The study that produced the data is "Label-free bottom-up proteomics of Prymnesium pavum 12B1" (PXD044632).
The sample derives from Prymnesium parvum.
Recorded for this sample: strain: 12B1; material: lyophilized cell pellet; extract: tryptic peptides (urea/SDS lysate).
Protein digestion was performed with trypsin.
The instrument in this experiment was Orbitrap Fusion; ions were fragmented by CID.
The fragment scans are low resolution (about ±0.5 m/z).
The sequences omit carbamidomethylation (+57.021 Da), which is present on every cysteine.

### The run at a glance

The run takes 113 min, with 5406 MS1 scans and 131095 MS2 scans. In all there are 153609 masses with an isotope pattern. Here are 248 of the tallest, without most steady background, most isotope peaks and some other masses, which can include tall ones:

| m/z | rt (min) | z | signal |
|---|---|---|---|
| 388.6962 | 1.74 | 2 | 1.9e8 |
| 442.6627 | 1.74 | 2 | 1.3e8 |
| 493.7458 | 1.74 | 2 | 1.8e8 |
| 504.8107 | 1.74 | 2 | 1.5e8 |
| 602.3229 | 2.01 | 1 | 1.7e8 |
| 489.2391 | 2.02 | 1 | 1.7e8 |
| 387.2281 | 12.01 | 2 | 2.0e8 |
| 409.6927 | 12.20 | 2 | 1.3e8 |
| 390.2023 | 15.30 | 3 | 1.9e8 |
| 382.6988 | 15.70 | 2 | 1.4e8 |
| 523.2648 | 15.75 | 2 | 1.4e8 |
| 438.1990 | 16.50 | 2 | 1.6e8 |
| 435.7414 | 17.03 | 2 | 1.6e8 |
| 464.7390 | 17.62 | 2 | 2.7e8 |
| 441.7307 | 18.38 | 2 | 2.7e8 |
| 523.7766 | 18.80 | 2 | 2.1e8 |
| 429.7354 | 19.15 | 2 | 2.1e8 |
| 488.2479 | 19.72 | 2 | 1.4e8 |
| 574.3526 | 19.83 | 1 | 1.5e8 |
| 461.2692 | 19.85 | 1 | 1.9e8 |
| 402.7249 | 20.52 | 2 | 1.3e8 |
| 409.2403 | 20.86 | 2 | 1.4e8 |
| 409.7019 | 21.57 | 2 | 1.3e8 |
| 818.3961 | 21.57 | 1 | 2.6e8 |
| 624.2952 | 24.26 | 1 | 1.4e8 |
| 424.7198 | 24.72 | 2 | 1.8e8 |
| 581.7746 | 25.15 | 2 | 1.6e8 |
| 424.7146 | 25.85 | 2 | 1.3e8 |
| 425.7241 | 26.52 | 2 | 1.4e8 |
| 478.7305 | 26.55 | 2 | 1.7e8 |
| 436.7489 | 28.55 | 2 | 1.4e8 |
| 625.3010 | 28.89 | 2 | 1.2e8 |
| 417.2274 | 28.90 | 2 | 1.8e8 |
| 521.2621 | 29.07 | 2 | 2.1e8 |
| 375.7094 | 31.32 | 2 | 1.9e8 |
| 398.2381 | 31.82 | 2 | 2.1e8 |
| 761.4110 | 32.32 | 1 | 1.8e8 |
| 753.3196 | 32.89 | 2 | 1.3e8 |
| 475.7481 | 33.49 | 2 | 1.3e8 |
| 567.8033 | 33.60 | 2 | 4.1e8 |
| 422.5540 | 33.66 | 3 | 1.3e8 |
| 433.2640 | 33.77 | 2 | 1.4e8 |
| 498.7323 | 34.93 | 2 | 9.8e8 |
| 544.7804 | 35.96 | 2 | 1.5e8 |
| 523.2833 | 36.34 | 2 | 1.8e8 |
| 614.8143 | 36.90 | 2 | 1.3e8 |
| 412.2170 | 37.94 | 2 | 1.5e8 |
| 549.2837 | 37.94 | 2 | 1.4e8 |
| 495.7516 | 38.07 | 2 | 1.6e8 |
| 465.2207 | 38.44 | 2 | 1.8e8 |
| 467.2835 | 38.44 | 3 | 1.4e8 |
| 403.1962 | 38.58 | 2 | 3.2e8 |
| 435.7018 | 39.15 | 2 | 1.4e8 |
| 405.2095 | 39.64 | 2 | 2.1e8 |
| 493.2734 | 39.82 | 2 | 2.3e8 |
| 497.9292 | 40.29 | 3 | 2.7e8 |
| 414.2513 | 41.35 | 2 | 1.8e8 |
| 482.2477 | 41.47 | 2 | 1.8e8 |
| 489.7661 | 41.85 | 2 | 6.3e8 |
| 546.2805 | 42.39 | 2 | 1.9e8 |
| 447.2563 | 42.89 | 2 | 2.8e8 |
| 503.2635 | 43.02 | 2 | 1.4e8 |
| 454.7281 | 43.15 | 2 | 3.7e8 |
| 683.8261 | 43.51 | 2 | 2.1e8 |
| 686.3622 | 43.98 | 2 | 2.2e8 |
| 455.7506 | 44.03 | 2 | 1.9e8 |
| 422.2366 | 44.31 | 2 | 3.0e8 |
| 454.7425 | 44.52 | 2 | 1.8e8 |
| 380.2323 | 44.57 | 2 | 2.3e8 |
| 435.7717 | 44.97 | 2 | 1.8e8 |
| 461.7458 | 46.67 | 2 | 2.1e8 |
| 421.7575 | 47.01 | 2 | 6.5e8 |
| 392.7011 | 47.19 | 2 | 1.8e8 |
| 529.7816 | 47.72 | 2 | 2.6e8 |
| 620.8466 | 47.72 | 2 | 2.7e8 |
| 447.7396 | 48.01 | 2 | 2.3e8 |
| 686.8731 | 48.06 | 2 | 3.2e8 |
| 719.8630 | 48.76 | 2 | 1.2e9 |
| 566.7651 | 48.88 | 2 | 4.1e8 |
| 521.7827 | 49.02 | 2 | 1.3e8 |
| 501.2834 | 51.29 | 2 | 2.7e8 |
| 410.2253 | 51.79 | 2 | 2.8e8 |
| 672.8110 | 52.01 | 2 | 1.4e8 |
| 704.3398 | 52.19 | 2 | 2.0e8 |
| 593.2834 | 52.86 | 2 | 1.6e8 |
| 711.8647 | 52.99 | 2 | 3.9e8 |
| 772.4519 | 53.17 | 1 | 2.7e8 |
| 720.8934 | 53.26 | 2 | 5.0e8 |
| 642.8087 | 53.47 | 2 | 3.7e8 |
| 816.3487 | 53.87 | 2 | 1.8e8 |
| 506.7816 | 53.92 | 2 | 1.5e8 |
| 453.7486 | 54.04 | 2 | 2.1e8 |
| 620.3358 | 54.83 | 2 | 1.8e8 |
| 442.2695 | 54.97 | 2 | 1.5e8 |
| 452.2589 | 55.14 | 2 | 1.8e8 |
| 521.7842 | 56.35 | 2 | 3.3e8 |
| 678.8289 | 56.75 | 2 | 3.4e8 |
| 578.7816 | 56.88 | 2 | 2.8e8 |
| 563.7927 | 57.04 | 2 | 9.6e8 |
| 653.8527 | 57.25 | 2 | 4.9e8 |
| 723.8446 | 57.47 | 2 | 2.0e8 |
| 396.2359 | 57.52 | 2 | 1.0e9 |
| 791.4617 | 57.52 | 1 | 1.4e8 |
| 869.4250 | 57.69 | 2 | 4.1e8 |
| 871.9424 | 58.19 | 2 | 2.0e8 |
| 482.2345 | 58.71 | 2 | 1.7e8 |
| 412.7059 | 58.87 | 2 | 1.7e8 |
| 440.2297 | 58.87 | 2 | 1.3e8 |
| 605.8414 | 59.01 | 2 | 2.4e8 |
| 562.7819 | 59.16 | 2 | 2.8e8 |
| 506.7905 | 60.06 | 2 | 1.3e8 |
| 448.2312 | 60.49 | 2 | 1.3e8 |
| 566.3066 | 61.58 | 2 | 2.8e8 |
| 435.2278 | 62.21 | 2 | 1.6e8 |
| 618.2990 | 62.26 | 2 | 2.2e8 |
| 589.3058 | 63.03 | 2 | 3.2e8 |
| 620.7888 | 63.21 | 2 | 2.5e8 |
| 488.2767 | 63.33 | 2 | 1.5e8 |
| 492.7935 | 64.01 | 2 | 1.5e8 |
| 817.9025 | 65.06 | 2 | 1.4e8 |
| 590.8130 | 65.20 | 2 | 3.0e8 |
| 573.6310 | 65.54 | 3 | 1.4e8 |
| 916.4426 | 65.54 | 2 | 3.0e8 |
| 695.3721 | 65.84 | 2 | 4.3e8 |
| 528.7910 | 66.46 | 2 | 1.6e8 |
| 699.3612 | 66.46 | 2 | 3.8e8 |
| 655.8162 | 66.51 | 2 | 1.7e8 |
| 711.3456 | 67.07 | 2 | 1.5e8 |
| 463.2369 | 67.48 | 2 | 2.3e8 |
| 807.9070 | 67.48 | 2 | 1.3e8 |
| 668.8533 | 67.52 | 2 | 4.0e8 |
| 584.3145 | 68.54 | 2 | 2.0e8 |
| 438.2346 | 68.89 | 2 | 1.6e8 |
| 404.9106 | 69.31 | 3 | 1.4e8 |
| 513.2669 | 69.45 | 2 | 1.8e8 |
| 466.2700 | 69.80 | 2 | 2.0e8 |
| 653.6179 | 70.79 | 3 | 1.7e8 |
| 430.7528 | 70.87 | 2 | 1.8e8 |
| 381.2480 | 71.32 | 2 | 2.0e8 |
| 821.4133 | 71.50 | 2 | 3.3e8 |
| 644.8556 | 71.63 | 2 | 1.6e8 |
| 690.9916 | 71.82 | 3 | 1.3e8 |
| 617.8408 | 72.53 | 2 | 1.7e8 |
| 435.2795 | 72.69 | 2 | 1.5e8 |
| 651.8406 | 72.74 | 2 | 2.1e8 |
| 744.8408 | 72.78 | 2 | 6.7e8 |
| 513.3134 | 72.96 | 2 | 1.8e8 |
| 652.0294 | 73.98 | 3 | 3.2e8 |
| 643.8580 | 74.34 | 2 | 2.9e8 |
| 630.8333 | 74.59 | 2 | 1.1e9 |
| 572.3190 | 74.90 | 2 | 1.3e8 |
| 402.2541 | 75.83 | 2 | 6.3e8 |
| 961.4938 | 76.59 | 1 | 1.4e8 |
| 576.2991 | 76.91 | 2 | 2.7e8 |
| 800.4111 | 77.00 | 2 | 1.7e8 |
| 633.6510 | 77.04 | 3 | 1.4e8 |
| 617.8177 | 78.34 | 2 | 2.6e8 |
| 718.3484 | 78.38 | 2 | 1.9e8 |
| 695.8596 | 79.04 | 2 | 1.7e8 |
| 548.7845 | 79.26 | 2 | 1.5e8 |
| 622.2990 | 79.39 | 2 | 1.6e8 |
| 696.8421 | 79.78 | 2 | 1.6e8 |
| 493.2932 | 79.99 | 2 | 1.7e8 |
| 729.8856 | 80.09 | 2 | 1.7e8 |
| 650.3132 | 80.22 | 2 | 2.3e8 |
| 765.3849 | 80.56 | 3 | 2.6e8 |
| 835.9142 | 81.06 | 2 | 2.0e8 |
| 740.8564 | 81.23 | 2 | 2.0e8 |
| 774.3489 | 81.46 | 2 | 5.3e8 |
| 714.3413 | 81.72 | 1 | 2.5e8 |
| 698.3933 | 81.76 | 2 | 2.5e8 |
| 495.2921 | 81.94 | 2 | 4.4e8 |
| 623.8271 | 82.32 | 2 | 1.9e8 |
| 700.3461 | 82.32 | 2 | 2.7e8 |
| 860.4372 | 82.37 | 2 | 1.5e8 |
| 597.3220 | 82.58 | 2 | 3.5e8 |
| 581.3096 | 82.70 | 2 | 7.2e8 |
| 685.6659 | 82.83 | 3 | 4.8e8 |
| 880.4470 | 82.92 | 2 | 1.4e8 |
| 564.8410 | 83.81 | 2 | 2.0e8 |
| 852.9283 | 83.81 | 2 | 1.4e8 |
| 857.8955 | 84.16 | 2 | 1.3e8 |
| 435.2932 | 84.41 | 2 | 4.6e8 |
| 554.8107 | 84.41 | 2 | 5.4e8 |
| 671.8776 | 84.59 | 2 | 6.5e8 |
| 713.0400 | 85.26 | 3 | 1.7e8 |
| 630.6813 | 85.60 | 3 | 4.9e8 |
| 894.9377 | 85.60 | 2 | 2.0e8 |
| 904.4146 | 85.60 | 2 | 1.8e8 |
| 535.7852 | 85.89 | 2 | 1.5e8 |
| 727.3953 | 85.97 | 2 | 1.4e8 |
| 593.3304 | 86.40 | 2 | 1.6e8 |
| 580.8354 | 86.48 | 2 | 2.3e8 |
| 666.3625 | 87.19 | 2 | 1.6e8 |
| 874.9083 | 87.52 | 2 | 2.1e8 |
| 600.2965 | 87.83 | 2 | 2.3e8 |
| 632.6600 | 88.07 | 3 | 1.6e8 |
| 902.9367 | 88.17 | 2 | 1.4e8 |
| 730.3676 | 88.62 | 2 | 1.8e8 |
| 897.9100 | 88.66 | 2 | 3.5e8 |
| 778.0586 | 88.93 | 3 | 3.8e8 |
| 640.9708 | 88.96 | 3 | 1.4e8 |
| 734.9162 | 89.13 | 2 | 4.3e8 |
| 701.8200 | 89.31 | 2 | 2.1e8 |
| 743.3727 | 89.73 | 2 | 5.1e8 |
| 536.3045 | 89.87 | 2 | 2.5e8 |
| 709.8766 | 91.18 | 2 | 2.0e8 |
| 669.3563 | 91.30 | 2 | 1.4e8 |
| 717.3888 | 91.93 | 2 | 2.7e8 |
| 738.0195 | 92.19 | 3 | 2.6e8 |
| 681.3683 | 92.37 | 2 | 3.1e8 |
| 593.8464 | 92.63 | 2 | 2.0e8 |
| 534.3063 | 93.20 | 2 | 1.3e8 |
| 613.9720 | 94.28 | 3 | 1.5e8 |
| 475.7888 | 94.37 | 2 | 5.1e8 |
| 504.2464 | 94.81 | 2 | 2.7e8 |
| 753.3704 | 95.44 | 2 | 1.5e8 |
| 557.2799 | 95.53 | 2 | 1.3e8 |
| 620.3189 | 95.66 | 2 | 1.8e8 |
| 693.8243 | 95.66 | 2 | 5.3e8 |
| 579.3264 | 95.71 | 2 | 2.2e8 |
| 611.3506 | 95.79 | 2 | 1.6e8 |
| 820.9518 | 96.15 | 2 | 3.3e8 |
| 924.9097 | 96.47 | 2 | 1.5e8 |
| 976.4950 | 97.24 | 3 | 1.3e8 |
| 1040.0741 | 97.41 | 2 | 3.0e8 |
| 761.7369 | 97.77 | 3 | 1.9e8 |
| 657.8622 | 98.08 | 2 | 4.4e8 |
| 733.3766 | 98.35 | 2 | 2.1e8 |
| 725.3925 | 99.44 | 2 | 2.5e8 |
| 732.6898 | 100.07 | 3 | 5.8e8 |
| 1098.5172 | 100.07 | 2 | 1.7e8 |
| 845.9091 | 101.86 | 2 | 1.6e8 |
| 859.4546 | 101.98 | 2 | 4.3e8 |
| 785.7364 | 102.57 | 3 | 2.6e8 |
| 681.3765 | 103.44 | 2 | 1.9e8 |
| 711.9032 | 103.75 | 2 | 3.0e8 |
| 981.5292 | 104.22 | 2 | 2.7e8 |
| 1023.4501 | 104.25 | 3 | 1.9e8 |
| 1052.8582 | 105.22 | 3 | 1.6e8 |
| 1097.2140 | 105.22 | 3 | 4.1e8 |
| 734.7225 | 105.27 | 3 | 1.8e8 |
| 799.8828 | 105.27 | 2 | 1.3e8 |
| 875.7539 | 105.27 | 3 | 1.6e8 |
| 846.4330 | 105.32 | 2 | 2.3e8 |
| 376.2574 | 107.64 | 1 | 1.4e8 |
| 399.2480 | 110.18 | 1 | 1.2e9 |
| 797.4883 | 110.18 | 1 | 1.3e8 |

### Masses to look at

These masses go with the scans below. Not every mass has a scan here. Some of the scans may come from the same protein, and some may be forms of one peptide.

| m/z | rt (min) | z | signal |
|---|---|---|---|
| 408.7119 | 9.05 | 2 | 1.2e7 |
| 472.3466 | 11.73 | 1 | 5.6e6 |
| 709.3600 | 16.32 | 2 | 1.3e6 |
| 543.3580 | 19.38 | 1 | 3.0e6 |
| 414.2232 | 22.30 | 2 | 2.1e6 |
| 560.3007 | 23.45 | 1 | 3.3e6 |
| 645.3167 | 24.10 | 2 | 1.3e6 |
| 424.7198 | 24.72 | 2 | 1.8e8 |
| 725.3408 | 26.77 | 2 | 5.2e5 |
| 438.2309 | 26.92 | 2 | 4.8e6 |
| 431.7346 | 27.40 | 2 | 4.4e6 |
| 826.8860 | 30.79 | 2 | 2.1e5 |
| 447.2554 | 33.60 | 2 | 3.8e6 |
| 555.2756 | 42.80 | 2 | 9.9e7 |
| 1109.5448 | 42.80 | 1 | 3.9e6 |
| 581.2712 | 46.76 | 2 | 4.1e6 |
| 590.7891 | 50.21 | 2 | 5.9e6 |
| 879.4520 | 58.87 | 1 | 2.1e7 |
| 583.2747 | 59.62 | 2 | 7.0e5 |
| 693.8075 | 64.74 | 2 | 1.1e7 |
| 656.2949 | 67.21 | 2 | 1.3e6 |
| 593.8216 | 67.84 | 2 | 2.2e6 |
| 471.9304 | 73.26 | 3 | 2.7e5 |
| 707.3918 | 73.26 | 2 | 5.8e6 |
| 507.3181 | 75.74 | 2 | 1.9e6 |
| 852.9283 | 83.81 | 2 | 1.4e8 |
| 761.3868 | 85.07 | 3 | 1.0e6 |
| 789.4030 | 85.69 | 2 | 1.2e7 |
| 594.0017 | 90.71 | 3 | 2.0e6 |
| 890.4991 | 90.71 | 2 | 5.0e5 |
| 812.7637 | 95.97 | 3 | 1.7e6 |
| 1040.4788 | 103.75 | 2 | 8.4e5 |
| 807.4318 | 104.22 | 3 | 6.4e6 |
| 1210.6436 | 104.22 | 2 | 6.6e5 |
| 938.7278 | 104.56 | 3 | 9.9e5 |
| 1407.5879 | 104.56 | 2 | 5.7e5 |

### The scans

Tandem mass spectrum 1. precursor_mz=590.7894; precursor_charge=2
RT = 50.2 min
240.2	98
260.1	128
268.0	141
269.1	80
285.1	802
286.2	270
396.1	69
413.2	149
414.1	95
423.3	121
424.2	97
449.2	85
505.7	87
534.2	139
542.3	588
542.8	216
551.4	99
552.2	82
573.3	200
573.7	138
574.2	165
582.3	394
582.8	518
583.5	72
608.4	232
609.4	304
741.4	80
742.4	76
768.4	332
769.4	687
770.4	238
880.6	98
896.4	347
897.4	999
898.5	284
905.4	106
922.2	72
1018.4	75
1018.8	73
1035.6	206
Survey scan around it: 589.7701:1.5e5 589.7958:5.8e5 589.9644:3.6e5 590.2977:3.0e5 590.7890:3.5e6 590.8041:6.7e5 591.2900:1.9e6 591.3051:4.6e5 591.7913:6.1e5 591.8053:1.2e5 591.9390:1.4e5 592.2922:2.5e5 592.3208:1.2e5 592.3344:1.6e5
Proposed sequence: NGLQCGGAYLK, probability 99%
Peaks accounted for:
b3 285.1
precursor-H2O++ 582.3
y8 896.4
y7 768.4
y6 608.4
b5 573.3
b4 413.2
y5-NH3 or y10++ 534.2
y2 260.1
y3 423.3
y5 551.4
b8-NH3 741.4
b4-NH3 396.1

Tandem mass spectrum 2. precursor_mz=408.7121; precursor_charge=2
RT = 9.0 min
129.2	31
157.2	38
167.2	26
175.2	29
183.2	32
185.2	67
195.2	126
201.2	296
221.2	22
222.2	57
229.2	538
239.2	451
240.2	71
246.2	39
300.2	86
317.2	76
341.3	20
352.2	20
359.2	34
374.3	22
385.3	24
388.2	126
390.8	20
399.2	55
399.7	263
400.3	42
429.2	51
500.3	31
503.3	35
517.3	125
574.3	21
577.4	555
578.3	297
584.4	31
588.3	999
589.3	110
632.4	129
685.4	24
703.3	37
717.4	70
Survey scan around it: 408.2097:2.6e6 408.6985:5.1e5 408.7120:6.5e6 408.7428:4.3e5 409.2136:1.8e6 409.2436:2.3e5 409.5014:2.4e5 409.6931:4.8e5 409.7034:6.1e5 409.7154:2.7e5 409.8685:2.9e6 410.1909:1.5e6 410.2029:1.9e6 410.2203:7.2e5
Proposed sequence: VEAEAAAR, probability 99%
Peaks accounted for:
y6 588.3
b2 229.2
a2 201.2
precursor-H2O++ 399.7
y4 388.2
y5 517.3
y6 iso1 589.3
b3 300.2
y3 317.2
y7 717.4
b4 429.2
y2 246.2
y1-H2O 157.2
y7++ 359.2
y1 175.2

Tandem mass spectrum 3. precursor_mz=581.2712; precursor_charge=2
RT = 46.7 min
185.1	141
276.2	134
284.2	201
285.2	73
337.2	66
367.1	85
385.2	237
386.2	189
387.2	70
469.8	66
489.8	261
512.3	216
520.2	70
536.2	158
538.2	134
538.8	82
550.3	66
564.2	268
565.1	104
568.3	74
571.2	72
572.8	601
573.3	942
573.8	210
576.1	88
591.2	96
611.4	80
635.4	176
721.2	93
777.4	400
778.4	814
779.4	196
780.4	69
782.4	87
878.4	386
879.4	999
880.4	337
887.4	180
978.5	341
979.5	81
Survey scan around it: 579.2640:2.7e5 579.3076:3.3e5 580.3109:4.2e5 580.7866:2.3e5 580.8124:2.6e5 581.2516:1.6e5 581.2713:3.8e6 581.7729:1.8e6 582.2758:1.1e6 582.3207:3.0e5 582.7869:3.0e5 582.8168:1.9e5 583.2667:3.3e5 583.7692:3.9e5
Proposed sequence: SPVTGEWEEK, probability 99%
Peaks accounted for:
precursor-H2O++ 572.8
y6 777.4
y7 878.4
b4 385.2
b3 284.2
b2 185.1
y2 276.2
y4 591.2
b4-H2O 367.1
b6 571.2

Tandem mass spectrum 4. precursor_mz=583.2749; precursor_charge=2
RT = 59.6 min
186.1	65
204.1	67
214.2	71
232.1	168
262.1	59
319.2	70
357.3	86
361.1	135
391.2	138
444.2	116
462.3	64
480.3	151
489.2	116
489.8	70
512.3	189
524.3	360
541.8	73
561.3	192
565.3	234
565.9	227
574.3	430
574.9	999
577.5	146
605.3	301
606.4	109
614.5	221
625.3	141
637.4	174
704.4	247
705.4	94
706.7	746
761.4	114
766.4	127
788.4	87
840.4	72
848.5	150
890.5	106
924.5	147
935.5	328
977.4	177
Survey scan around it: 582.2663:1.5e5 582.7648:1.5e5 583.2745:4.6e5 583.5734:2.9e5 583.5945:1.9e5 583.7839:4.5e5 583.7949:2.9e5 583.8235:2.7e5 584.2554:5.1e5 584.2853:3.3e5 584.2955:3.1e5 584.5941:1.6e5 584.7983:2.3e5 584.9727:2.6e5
Proposed sequence: STSWVDVESR, probability 99%
Peaks accounted for:
precursor-H2O++ 574.3
y5 605.3
y6 704.4
b5 561.3
y8 977.4
y8-H2O++ 480.3
y3 391.2
y8++ 489.2
b4-H2O 444.2
y5 iso1 606.4
y7 890.5
y6 iso1 705.4
b4 462.3
y2 262.1

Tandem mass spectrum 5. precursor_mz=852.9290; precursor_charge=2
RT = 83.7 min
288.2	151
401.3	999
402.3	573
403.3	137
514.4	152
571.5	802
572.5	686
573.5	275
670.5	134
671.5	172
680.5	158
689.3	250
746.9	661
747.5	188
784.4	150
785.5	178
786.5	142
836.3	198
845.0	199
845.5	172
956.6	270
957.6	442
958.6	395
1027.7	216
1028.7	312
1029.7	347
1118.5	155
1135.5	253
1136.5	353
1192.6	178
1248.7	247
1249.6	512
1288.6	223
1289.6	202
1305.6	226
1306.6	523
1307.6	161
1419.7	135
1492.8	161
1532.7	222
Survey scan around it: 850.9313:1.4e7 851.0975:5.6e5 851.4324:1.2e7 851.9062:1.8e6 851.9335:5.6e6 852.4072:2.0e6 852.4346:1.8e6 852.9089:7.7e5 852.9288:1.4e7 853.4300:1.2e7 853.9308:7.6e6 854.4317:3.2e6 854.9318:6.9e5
Proposed sequence: no reliable match

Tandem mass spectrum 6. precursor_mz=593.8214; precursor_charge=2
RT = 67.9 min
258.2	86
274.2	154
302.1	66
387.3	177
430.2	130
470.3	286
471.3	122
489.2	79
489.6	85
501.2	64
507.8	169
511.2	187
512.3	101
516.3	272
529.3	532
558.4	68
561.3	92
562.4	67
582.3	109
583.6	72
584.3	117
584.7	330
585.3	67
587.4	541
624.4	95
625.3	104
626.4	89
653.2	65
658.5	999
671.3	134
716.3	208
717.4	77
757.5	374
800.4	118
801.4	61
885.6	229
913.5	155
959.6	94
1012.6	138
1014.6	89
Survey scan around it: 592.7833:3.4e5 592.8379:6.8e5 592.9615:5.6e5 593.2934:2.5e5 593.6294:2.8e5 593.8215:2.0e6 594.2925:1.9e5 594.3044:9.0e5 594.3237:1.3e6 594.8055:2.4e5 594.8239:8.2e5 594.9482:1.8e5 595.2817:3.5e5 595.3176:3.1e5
Proposed sequence: TAEQVAAEIVR, probability 99%
Peaks accounted for:
y6 658.5
y5 587.4
b5 529.3
y7 757.5
precursor-H2O++ 584.7
y4 516.3
y8 885.6
b5-H2O 511.2
y3 387.3
y9++ 507.8
b9 913.5
y2 or a3 274.2
b10 1012.6
b7 671.3
b4 430.2
b8 800.4
b6-H2O 582.3
y9 1014.6
b3 302.1
b7-H2O 653.2
a5 501.2
b8 iso1 801.4

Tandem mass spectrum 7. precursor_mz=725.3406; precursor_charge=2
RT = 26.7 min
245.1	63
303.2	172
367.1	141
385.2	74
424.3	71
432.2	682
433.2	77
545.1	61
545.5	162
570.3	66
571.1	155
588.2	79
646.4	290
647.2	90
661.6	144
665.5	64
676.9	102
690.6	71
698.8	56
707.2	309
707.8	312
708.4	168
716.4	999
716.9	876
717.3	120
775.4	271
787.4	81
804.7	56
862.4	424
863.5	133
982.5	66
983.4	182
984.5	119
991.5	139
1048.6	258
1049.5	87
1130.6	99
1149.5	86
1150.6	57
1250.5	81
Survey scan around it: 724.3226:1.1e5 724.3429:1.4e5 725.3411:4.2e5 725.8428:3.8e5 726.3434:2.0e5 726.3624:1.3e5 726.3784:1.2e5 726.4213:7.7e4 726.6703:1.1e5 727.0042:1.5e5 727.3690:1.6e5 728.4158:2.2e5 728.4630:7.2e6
Proposed sequence: QATTGESETIEQR, probability 99%
Peaks accounted for:
precursor-H2O++ 716.4
y3 432.2
y7 862.4
y5 646.4
y6 775.4
y9 1048.6
y2 303.2
y4 545.5
y12++ 661.6
y8 991.5
y7 iso1 863.5
b11-NH3 1130.6
y5 iso1 647.2
y9 iso1 1049.5
y10 1149.5
y11 1250.5
b6 588.2
y3 iso1 433.2
b4-NH3 385.2
b6-H2O 570.3
y10 iso1 1150.6

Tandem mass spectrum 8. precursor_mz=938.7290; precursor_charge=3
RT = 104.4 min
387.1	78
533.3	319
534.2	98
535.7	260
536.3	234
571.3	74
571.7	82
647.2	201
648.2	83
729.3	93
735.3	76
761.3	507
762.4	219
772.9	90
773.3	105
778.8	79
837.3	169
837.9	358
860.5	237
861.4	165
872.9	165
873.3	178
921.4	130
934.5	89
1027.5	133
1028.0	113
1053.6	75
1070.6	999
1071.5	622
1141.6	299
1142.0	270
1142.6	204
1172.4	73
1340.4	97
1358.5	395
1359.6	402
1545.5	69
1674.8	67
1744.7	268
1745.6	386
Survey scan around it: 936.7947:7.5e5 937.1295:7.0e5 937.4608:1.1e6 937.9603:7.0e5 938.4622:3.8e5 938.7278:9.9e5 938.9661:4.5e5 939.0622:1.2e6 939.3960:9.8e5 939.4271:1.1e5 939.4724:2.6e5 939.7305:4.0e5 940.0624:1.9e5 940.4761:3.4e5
Proposed sequence: IPDDWDADEDGEWEAPLVNNPECK, probability 90%
Peaks accounted for:
y9 1070.6
y9 iso1 1071.5
y6 761.3
b12 iso1 1359.6
b12 1358.5
y4 533.3
y10 1141.6
b15 1744.7
y9++ 535.7
y7 860.5
y6 iso1 762.4
y5 647.2
b15++ 873.3
b14++ 837.3
y7 iso1 861.4
b18++ 1027.5
b16++ 921.4
y4 iso1 534.2
b12-H2O 1340.4
y12++ 729.3
b13++ 772.9
y5 iso1 648.2
y9-NH3 1053.6
y10++ 571.3
b10 1172.4

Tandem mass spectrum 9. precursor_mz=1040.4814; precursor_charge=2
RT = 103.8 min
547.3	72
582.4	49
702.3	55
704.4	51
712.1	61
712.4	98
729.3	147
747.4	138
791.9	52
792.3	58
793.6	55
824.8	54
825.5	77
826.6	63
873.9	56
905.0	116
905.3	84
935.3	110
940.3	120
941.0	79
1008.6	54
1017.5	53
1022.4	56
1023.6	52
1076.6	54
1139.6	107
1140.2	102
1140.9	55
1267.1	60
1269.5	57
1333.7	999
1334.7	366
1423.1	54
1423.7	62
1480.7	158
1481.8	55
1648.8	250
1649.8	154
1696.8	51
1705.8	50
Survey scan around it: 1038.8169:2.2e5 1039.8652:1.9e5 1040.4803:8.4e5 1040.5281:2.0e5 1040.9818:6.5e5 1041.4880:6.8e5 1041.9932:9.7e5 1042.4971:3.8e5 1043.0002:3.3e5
Proposed sequence: SIACPAFPLCGLAM(ox)AEAER, probability 90%
Peaks accounted for:
y12 1333.7
y12 iso1 1334.7
y15 1648.8
y13 1480.7
y15 iso1 1649.8
b7-H2O 729.3
b7 747.4
y17++ 940.3
y16++ 905.0
b12-H2O 1269.5
y13 iso1 1481.8
y6-H2O 704.4
b16 1705.8
b6-H2O 582.4

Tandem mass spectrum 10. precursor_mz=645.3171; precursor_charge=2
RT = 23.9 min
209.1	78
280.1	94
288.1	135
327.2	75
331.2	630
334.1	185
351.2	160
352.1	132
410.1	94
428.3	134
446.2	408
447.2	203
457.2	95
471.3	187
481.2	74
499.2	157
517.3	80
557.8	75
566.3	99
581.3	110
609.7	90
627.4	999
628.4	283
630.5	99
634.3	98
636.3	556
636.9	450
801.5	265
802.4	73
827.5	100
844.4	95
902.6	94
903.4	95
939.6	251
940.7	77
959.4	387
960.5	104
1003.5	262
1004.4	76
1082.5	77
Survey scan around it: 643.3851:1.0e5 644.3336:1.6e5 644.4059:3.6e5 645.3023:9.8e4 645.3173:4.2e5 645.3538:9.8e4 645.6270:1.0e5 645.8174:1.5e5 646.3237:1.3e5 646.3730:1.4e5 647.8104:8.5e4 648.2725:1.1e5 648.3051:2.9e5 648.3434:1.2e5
Proposed sequence: TGQTTGNLADPSK, probability 99%
Peaks accounted for:
y3 331.2
precursor-H2O++ 636.3
y4 446.2
b10 959.4
y8 801.5
y10 1003.5
b5-H2O 471.3
y5-H2O 499.2
y4-H2O 428.3
b10 iso1 960.5
y11++ 566.3
b9 844.4
y5 517.3
y10 iso1 1004.4
y8 iso1 802.4

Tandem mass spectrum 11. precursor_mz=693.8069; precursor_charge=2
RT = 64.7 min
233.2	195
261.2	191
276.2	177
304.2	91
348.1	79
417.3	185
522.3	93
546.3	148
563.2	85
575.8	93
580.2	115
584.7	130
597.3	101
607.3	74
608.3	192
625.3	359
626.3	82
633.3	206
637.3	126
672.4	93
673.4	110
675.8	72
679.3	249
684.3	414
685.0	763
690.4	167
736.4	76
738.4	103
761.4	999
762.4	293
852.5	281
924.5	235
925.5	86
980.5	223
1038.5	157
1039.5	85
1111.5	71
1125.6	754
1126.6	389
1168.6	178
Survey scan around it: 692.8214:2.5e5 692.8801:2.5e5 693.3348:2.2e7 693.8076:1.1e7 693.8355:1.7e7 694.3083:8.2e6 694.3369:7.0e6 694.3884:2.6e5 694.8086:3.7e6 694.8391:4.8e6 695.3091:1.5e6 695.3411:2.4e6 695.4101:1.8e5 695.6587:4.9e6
Proposed sequence: SMGMQNTDFVTR, probability 99%
Peaks accounted for:
precursor-H2O++ 685.0
y7 852.5
y8 980.5
y10 1168.6
b3 or y2 276.2
y10++ 584.7
y5 637.3
y6 738.4
y4 522.3
y10-H2O++ 575.8

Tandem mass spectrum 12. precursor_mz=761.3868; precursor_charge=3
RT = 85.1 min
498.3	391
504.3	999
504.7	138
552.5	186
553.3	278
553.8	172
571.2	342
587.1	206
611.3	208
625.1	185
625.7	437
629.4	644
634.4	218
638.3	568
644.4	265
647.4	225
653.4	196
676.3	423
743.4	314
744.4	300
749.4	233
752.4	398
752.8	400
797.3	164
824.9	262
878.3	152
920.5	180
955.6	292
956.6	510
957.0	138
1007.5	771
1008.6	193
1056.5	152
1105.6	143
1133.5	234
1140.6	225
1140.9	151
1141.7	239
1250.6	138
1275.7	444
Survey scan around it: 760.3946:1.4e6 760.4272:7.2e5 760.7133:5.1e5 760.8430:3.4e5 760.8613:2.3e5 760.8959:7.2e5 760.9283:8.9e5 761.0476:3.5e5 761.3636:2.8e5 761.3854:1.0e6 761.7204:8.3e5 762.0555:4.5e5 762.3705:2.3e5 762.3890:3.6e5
Proposed sequence: ALAPAHTLQGEGEPLYCLSVR, probability 60%
Peaks accounted for:
y8++ 504.3
y8 1007.5
b13-H2O++ 629.4
b13++ 638.3
b13 1275.7
y18+++ 676.3
b15++ 743.4
b7-H2O or y17+++ 644.4
b16++ 824.9
y5 634.4
y8 iso1 1008.6
y6 797.3

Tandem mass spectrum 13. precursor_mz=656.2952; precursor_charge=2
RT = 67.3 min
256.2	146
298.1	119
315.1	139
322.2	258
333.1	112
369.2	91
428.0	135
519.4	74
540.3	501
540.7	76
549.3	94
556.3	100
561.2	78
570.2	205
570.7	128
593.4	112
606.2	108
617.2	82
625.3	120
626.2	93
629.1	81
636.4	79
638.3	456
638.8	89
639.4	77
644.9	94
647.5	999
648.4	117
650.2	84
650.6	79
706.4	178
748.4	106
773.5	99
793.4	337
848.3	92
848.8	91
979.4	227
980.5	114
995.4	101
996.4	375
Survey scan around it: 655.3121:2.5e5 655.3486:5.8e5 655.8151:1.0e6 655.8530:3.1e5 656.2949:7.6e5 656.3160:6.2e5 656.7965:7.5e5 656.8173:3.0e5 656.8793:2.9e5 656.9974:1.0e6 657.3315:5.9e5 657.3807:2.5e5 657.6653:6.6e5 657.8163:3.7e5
Proposed sequence: ATCWSNGNVFR, probability 99%
Peaks accounted for:
precursor-H2O++ 647.5
y7 793.4
y2 322.2
y8 979.4
y9++ 570.2
y6 706.4
b3-H2O 315.1
y8 iso1 980.5
b3 333.1
b5 606.2
y9-H2O++ 561.2
b4 519.4

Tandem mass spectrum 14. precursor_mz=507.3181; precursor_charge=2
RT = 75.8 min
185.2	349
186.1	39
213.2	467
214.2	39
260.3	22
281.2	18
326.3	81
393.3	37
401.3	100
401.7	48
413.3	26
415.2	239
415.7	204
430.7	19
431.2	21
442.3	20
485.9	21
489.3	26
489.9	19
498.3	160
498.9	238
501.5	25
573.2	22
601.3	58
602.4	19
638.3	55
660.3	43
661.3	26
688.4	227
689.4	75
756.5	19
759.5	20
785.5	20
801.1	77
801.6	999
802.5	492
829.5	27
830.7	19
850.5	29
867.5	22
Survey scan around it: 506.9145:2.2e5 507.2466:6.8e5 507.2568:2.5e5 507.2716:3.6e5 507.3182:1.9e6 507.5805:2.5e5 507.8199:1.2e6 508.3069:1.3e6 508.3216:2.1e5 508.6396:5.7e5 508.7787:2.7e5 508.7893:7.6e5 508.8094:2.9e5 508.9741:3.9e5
Proposed sequence: LVLSNNLLK, probability 99%
Peaks accounted for:
y7 801.6
y7 iso1 802.5
b2 213.2
a2 185.2
y6 688.4
precursor-H2O++ 498.3
y7++ 401.3
b3 326.3
y6 iso1 689.4
y5 601.3
b8-NH3 850.5
b4 413.3
y2 260.3
b8 867.5
y5 iso1 602.4

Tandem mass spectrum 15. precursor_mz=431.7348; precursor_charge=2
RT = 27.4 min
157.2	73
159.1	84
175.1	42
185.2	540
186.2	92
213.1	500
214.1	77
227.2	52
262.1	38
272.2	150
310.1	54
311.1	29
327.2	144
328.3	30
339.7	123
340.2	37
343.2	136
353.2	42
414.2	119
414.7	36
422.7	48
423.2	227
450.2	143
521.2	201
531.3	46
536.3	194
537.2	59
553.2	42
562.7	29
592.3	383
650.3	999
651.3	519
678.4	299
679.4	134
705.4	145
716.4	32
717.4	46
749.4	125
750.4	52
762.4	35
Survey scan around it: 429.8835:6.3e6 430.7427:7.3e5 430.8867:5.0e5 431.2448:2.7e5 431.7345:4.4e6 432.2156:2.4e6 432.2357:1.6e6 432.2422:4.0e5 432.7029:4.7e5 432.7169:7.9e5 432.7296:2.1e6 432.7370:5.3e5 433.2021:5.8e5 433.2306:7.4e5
Proposed sequence: IVNPEYK, probability 99%
Peaks accounted for:
y5 650.3
a2 185.2
y5 iso1 651.3
b2 213.1
y4 536.3
b3 327.2
y6 749.4
y4 iso1 537.2
y6 iso1 750.4
precursor-H2O++ 422.7
b5 553.2
b6 716.4

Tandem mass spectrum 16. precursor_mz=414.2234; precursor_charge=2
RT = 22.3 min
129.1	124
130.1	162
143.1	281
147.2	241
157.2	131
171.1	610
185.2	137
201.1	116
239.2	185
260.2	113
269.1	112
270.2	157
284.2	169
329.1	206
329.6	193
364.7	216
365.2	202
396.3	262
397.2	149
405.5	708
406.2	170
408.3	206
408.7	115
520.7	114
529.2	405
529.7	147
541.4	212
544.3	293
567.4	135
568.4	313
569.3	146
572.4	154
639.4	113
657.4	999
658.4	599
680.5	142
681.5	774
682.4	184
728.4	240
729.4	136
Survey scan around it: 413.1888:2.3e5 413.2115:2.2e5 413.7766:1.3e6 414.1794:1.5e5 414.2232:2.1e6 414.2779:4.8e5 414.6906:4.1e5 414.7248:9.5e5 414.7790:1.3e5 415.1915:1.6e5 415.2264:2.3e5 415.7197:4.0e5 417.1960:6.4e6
Proposed sequence: VALEMHK, probability 99%
Peaks accounted for:
y5 657.4
b6 681.5
precursor-H2O++ 405.5
b2 171.1
y4 or b5 544.3
a2 143.1
y1 147.2
y6 728.4
b6 iso1 682.4
y2 or b3 284.2
y1-NH3 130.1
y6 iso1 729.4
y1-H2O 129.1
y5-H2O 639.4

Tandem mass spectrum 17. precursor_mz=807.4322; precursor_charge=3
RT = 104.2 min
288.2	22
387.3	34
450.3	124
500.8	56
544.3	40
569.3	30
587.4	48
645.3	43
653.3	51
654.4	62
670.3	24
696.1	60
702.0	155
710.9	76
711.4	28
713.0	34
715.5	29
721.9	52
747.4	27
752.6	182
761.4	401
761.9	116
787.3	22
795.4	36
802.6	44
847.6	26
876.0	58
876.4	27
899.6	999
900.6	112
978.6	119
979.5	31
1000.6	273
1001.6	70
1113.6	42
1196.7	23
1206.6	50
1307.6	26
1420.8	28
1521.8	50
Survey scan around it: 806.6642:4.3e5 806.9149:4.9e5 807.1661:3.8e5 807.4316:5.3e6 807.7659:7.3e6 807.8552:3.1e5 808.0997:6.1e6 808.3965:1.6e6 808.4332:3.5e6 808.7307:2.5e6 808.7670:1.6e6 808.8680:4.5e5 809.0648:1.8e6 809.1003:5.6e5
Proposed sequence: LLVDKYDMPMTLTPSQSIVLR, probability 99%
Peaks accounted for:
y8 899.6
b13++ 761.4
y9 1000.6
b13-H2O++ 752.6
b12-H2O++ 702.0
y8++ 450.3
b8 978.6
y8 iso1 900.6
b12++ 710.9
y9 iso1 1001.6
b11++ 654.4
y9++ 500.8
y13++ 721.9
b10 1206.6
b13 1521.8
y5 587.4
y7 802.6
y10 1113.6
y3 387.3
y13-H2O++ 713.0
b8 iso1 979.5
y6 715.5
b12 1420.8
b7 847.6
b11 1307.6
y11-H2O 1196.7
y2 288.2

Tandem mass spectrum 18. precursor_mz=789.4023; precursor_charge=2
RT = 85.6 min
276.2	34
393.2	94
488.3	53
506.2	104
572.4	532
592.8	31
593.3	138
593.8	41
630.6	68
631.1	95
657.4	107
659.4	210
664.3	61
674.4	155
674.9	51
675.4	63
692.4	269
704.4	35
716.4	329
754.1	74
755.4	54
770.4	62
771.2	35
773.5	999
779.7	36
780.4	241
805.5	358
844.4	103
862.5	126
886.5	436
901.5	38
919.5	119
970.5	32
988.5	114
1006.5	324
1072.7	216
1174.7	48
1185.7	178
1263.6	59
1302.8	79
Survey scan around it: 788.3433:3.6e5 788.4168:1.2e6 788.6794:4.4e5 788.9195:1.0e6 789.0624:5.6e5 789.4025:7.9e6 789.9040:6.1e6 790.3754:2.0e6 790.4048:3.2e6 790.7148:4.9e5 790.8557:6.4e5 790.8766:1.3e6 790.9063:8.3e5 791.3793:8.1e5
Proposed sequence: TYQLWLGGSPAQTR, probability 99%
Peaks accounted for:
y8 773.5
y5 572.4
y9 886.5
b6 805.5
y7 716.4
b9 1006.5
b5 692.4
precursor-H2O++ 780.4
y10 1072.7
y6 659.4
y11 1185.7
b5-H2O 674.4
y11++ 593.3
b7 862.5
b8 919.5
b9-H2O 988.5
y12++ 657.4
b4 506.2
b7-H2O 844.4
b3 393.2
b12 1302.8
a5 664.3
y8-H2O 755.4
b4-H2O 488.3
b11 1174.7
b8-H2O 901.5
y2 276.2

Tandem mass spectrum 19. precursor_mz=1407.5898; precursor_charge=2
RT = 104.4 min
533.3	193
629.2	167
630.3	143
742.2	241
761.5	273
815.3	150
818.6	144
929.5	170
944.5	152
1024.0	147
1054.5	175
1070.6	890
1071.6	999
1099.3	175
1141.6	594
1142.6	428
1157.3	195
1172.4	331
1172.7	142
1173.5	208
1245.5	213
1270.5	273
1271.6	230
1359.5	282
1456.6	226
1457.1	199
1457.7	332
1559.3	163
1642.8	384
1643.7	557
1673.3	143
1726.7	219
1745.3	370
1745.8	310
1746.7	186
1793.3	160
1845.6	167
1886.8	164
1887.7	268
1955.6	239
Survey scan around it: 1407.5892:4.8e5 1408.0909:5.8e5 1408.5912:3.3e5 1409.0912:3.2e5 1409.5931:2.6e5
The same neutral mass as scan 8, at another charge and at about the same time. Shared peaks include that scan's b10, y4, y6, y9 and y10.
Proposed sequence: IPDDWDADEDGEWEAPLVNNPECK, probability 90%
Peaks accounted for:
y9 1070.6
y10 1141.6
y10 iso1 1142.6
y14 1642.8
b10 1172.4
y11 1270.5
y6 761.5
b6 742.2
y11 iso1 1271.6
y12 1456.6
b15-H2O 1726.7
y21++ 1245.5
y4 533.3
y5-H2O 629.2
y16 1886.8

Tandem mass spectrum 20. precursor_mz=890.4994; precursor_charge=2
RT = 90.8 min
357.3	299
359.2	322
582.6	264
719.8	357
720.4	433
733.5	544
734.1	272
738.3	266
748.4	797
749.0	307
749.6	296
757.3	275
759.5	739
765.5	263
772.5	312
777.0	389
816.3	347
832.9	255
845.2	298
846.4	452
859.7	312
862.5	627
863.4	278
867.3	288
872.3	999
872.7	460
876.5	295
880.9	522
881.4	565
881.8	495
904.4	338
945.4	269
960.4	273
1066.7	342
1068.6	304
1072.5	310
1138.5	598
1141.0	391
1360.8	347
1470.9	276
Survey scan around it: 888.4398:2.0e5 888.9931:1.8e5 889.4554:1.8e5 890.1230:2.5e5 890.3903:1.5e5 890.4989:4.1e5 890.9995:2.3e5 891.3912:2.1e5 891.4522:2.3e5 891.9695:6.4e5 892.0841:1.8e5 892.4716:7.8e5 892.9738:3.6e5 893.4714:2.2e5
Proposed sequence: ASLLSAVDFKPPVNPPK, probability 90%
Peaks accounted for:
y7 748.4
y10 1138.5
precursor-H2O++ 881.4
b14++ 720.4
b9 904.4
a4 357.3
y8 876.5
b8 757.3

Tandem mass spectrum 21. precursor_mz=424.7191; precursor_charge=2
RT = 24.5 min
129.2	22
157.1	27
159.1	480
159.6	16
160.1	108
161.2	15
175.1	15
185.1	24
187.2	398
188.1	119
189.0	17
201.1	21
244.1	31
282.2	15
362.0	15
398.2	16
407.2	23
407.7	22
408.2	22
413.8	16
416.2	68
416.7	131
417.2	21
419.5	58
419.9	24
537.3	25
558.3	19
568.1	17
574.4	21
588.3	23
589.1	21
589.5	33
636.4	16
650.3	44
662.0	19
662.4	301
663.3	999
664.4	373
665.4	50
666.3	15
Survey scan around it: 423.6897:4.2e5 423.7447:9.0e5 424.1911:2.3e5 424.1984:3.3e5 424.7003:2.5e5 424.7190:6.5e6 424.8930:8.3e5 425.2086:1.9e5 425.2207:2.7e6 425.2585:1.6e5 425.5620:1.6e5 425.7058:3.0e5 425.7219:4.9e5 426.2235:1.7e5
Proposed sequence: no reliable match

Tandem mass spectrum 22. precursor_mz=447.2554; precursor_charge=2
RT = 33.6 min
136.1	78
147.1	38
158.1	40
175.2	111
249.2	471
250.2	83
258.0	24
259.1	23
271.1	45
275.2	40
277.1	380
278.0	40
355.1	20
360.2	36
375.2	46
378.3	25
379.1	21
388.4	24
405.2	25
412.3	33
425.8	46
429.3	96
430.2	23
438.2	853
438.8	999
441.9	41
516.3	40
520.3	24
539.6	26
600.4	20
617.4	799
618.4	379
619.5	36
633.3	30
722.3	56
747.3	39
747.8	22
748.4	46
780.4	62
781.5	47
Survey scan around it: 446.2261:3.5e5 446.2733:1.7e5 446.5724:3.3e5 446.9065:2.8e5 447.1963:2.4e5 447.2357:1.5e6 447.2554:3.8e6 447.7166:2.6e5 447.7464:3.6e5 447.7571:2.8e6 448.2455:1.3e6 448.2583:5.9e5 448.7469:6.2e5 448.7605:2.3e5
Proposed sequence: LYTQLQK, probability 99%
Peaks accounted for:
precursor-H2O++ 438.2
y5 617.4
a2 249.2
b2 277.1
y5 iso1 618.4
immonium Y 136.1
y6 780.4
y4 516.3
y2 275.2
b6 747.3
y1 147.1
b3-H2O 360.2
b3 378.3
y2-NH3 258.0
y5-NH3 600.4

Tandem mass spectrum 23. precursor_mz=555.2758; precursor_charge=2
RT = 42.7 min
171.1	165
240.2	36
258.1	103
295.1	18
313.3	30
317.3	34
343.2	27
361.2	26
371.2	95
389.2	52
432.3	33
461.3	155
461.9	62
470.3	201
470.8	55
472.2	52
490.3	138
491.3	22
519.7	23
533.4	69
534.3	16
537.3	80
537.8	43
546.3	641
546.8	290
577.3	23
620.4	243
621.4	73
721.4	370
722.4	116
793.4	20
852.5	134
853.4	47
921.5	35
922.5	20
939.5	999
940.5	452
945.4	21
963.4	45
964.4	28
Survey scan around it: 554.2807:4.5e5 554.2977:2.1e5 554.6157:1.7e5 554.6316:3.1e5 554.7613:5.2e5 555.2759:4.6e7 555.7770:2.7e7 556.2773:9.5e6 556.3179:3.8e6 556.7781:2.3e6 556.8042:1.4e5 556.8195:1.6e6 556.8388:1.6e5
Proposed sequence: ALASM(ox)ESSGLK, probability 99%
Peaks accounted for:
precursor-H2O++ 546.3
y6 620.4
b5 490.3
y6 iso1 621.4
b5-H2O 472.2
b10 963.4
y3 317.3
b10 iso1 964.4
b4 343.2
y10++ 519.7
b10-H2O 945.4
b8 793.4

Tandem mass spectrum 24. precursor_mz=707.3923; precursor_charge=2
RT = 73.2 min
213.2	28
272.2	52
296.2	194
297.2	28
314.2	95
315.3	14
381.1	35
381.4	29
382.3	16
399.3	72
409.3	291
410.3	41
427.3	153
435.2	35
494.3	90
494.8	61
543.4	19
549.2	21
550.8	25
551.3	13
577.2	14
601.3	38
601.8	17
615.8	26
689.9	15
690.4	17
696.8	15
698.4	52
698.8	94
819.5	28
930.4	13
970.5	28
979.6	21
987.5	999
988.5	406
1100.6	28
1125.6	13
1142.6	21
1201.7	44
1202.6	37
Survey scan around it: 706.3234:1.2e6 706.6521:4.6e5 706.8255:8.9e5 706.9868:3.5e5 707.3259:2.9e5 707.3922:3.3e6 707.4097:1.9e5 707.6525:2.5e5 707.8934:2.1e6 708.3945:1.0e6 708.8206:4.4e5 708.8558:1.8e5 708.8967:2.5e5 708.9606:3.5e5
Proposed sequence: LVTIPANGVNYPR, probability 99%
Peaks accounted for:
y9 987.5
y9 iso1 988.5
b4-H2O 409.3
b3-H2O 296.2
b4 427.3
b3 314.2
y9++ 494.3
a4 399.3
precursor-H2O++ 698.4
y2 272.2
y11 1201.7
y11++ 601.3
y11 iso1 1202.6
y3 435.2
b2 213.2
y9-NH3 970.5
y10 1100.6
y7 819.5
y10++ 550.8
b11 1142.6
y4 549.2
b10 979.6
b11-NH3 1125.6

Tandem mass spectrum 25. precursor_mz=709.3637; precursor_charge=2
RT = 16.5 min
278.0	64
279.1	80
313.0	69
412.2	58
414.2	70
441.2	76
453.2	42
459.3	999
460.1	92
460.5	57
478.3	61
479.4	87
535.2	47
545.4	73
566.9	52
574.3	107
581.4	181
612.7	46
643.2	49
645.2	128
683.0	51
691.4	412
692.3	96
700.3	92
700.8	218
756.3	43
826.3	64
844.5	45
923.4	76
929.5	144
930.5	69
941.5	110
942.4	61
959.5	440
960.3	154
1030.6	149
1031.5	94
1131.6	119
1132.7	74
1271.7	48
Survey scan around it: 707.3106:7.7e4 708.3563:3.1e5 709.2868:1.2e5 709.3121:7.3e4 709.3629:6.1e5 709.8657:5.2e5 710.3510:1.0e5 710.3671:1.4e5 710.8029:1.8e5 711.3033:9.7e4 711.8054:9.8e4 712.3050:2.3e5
Against scan 10, this peptide measures about 128.09 Da heavier. The peaks in common include that scan's b9 and b10. Shifted by that mass: scan 10's y3 to 459.3 (y4 here), y4 to 574.3 (y5 here), y5 to 645.2 (y6 here), y8 to 929.5 (y9 here), y10 to 1131.6 (y11 here).
Proposed sequence: TGQTTGNLADPSKK, probability 99%
Peaks accounted for:
y4 459.3
b10 959.5
b10 iso1 960.3
y10 1030.6
y9 929.5
y6 645.2
y11 1131.6
b10-H2O 941.5
y5 574.3
y10 iso1 1031.5
precursor-H2O++ 700.3
y4-H2O 441.2
y11 iso1 1132.7
y9 iso1 930.5
b9-H2O 826.3
b7-NH3 643.2
b13 1271.7
b9 844.5
b8-NH3 756.3

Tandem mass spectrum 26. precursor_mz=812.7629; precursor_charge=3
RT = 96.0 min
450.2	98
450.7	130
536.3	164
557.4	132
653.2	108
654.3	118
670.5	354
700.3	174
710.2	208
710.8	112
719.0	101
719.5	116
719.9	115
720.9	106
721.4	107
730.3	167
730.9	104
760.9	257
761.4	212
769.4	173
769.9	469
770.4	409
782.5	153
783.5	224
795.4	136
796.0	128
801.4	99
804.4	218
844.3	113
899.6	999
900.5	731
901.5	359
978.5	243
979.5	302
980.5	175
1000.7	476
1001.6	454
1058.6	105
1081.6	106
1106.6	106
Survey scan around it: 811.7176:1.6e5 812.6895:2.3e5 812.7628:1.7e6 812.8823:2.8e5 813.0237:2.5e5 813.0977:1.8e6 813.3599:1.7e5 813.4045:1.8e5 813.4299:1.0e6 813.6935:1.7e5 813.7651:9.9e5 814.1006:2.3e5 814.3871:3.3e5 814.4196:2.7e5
Compared with scan 17, this peptide measures about 15.99 Da heavier. Shared peaks include scan 17's b8, y8 and y9. Moved by the same mass, divided by the ion's charge: that scan's b12++ to 719.0, b13++ to 769.9, y13++ to 730.3.
Proposed sequence: LLVDKYDMPM(ox)TLTPSQSIVLR, probability 80%; or LLVDKYDM(ox)PMTLTPSQSIVLR, probability 5%
Positional isomers that this scan does not fully resolve.
Peaks accounted for under the best match:
y8 899.6
y8 iso1 900.5
y9 1000.7
b13++ 769.9
b8 978.5
y13++ 730.3
y14++ 795.4
y10++ 557.4
b9-NH3 1058.6
b12++ 719.0

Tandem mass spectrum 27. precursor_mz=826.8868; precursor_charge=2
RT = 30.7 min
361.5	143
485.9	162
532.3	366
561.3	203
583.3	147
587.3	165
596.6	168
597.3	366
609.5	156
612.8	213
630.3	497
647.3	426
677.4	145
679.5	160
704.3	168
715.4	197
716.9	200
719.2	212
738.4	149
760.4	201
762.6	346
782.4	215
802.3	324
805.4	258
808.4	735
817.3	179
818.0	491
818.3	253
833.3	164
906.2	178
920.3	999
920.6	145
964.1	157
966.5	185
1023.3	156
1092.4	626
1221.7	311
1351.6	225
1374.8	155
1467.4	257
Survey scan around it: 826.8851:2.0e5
Proposed sequence: TTQTETASSVDGNSVR, probability 90%
Peaks accounted for:
y9 920.3
y11 1092.4
y6-NH3 630.3
precursor-H2O++ 818.0
y6 647.3
y5 532.3
b8-H2O 802.3
y12 1221.7
a14 1351.6
b5 561.3
y14-H2O++ 716.9
b7-H2O 715.4
y8 833.3
y3 361.5

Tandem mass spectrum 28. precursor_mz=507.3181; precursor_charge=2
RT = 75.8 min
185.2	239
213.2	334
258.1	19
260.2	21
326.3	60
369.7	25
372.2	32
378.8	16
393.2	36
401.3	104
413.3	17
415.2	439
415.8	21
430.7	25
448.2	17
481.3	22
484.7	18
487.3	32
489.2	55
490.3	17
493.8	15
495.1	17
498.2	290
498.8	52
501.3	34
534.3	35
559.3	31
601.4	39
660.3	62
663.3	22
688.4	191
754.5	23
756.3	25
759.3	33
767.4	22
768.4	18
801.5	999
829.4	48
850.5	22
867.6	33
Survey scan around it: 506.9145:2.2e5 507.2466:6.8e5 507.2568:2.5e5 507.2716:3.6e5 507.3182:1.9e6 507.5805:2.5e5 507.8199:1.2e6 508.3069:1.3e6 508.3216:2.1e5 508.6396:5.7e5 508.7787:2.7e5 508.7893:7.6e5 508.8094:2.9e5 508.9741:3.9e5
Same precursor as scan 14 and at about the same time. The peaks in common include that scan's b3, b4, b8, y2, y5, y6, y7 and y7++.
Proposed sequence: LVLSNNLLK, probability 99%
Peaks accounted for:
y7 801.5
b2 213.2
precursor-H2O++ 498.2
a2 185.2
y6 688.4
y7++ 401.3
b3 326.3
y5 601.4
b8 867.6
y4 487.3
b7 754.5
b8-NH3 850.5
y2 260.2
b4 413.3

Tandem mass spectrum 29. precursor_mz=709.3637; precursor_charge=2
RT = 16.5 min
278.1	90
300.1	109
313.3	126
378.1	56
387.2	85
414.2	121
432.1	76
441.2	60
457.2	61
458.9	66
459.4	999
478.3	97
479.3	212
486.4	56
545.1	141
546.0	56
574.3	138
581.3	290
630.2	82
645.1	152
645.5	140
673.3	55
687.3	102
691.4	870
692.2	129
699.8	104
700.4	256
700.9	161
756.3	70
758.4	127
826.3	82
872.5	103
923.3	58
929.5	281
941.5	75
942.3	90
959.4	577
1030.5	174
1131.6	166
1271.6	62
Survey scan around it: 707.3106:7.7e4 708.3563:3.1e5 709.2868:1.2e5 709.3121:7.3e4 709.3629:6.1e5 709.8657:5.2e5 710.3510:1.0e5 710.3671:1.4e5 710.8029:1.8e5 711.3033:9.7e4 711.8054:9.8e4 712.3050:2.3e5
Same precursor as scan 25 and at about the same time. Shared peaks include that scan's b10, b13, y4, y5, y6, y9, y10 and y11.
Proposed sequence: TGQTTGNLADPSKK, probability 99%
Peaks accounted for:
y4 459.4
b10 959.4
y9 929.5
precursor-H2O++ 700.4
y10 1030.5
y11 1131.6
y6 645.5
y5 574.3
y7 758.4
y8 872.5
y12++ 630.2
b9-H2O 826.3
b10-H2O 941.5
b8-NH3 756.3
b13 1271.6
y4-H2O 441.2

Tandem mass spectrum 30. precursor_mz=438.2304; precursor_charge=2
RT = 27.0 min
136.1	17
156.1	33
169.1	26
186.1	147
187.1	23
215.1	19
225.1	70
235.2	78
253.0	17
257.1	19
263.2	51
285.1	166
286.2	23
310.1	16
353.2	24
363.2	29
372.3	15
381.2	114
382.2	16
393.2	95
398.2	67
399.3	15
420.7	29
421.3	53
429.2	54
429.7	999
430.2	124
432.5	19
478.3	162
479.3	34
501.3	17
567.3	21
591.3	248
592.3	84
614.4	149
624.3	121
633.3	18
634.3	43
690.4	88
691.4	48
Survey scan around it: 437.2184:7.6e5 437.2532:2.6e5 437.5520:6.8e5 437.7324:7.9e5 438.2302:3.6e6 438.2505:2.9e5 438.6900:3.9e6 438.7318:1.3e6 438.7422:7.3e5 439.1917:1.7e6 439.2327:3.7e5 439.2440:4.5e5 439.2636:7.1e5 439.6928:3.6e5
Proposed sequence: ANVLDTSR, probability 99%
Peaks accounted for:
precursor-H2O++ 429.7
y5 591.3
b3 285.1
y4 478.3
b6 614.4
b2 186.1
b4-NH3 381.2
y6 690.4
y5 iso1 592.3
b4 398.2
y6 iso1 691.4
y4 iso1 479.3
y3 363.2
b2-NH3 169.1
b4-NH3 iso1 382.2
b4 iso1 399.3

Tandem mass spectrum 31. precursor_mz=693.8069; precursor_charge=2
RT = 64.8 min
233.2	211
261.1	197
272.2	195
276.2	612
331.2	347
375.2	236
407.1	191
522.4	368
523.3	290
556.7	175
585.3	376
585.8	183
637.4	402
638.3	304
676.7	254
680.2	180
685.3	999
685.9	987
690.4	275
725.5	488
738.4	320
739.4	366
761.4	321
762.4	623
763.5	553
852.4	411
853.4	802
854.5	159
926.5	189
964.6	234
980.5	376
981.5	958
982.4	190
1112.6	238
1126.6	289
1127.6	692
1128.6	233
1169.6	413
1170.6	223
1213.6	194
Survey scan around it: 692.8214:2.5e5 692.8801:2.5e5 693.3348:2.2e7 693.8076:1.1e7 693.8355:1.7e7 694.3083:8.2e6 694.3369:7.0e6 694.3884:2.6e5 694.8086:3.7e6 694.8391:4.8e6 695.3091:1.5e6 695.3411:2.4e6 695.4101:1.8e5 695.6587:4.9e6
The same precursor as scan 11 and at about the same time. Shared peaks include scan 11's y4, y5, y6, y7 and y8.
Proposed sequence: SMGMQNTDFVTR, probability 99%
Peaks accounted for:
y2 or b3 276.2
y7 852.4
y5 637.4
y10++ 585.3
y8 980.5
y4 522.4
y6 738.4
y3 375.2
b4 407.1

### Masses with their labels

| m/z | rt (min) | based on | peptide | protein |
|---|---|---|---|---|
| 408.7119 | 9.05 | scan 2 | VEAEAAAR | Assimilatory sulfite reductase (ferredoxin) (A0AB34IV53) |
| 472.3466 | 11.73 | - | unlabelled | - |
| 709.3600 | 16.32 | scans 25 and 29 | TGQTTGNLADPSKK | Uncharacterized protein (A0AB34JSS5) |
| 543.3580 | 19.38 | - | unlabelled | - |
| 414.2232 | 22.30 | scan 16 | VALEMHK | 3-isopropylmalate dehydrogenase (A0AB34JRQ3) |
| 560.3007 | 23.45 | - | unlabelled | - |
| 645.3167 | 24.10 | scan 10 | TGQTTGNLADPSK | Uncharacterized protein (A0AB34JSS5) |
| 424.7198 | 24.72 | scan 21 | unlabelled | - |
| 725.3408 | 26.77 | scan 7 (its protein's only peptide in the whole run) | QATTGESETIEQR | NAD(P)-binding domain-containing protein (A0AB34IJM2) (rests on one peptide) |
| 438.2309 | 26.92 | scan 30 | ANVLDTSR | 3-isopropylmalate dehydrogenase (A0AB34JRQ3) |
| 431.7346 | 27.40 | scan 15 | IVNPEYK | Calnexin (A0AB34IVY3) |
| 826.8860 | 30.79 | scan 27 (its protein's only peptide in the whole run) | TTQTETASSVDGNSVR | CBS domain-containing protein (A0AB34J1R7) (rests on one peptide) |
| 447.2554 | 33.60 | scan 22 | LYTQLQK | Uncharacterized protein (A0AB34JSS5) |
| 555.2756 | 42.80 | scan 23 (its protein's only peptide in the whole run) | ALASM(ox)ESSGLK | non-specific serine/threonine protein kinase (A0AB34JPE8) (rests on one peptide) |
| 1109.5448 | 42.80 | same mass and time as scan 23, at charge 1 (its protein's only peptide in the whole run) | ALASM(ox)ESSGLK | non-specific serine/threonine protein kinase (A0AB34JPE8) (rests on one peptide) |
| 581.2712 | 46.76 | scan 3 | SPVTGEWEEK | Calnexin (A0AB34IVY3) |
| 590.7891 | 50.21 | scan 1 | NGLQCGGAYLK | Calnexin (A0AB34IVY3) |
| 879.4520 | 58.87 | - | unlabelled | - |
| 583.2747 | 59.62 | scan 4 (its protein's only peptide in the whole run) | STSWVDVESR | Coenzyme Q-binding protein COQ10 START domain-containing protein (A0AB34IX03) (rests on one peptide) |
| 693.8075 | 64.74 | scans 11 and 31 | SMGMQNTDFVTR | Assimilatory sulfite reductase (ferredoxin) (A0AB34IV53) |
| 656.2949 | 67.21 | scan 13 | ATCWSNGNVFR | BSD domain-containing protein (A0AB34K322) |
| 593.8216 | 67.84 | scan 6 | TAEQVAAEIVR | BSD domain-containing protein (A0AB34K322) |
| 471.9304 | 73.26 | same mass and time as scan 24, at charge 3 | LVTIPANGVNYPR | Uncharacterized protein (A0AB34JSS5) |
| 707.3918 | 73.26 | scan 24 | LVTIPANGVNYPR | Uncharacterized protein (A0AB34JSS5) |
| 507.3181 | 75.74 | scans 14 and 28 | LVLSNNLLK | Uncharacterized protein (A0AB34JJN8) |
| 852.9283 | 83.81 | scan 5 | unlabelled | - |
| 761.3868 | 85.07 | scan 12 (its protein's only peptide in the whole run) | ALAPAHTLQGEGEPLYCLSVR (uncertain) | Target of rapamycin complex subunit LST8 (A0AB34JAP4), if the peptide is right (rests on one peptide) |
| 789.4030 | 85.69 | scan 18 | TYQLWLGGSPAQTR | Assimilatory sulfite reductase (ferredoxin) (A0AB34IV53) |
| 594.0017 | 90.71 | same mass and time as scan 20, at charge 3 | ASLLSAVDFKPPVNPPK | Calnexin (A0AB34IVY3) |
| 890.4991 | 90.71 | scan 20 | ASLLSAVDFKPPVNPPK | Calnexin (A0AB34IVY3) |
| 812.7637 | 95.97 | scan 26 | LLVDKYDMPM(ox)TLTPSQSIVLR (site uncertain) | Assimilatory sulfite reductase (ferredoxin) (A0AB34IV53) |
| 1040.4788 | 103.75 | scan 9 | SIACPAFPLCGLAM(ox)AEAER | Assimilatory sulfite reductase (ferredoxin) (A0AB34IV53) |
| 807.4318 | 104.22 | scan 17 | LLVDKYDMPMTLTPSQSIVLR | Assimilatory sulfite reductase (ferredoxin) (A0AB34IV53) |
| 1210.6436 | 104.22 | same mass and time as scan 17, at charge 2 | LLVDKYDMPMTLTPSQSIVLR | Assimilatory sulfite reductase (ferredoxin) (A0AB34IV53) |
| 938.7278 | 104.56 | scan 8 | IPDDWDADEDGEWEAPLVNNPECK | Calnexin (A0AB34IVY3) |
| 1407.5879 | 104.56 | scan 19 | IPDDWDADEDGEWEAPLVNNPECK | Calnexin (A0AB34IVY3) |

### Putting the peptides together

- Scans 1, 3, 8, 15, 19 and 20: 5 peptides of Calnexin (AB1Y20_007633, A0AB34IVY3). These scans cover residues 125-135, 177-186, 226-242, 306-329 and 341-347 of its 554 residues.
- Scans 2, 9, 11, 17, 18, 26 and 31: 5 peptides of Assimilatory sulfite reductase (ferredoxin) (AB1Y20_008650, A0AB34IV53). These scans cover residues 472-492, 524-542, 557-568, 593-606 and 696-703 of its 720 residues.
- Scans 6 and 13: 2 peptides of BSD domain-containing protein (AB1Y20_009039, A0AB34K322). These scans cover residues 191-201 and 237-247 of its 423 residues.
- Scans 10, 22, 24, 25 and 29: 4 peptides of Uncharacterized protein (AB1Y20_020161, A0AB34JSS5). These scans cover residues 170-183, 215-227 and 231-237 of its 280 residues.
- Scans 16 and 30: 2 peptides of 3-isopropylmalate dehydrogenase (AB1Y20_018906, A0AB34JRQ3). These scans cover residues 213-220 and 225-231 of its 378 residues.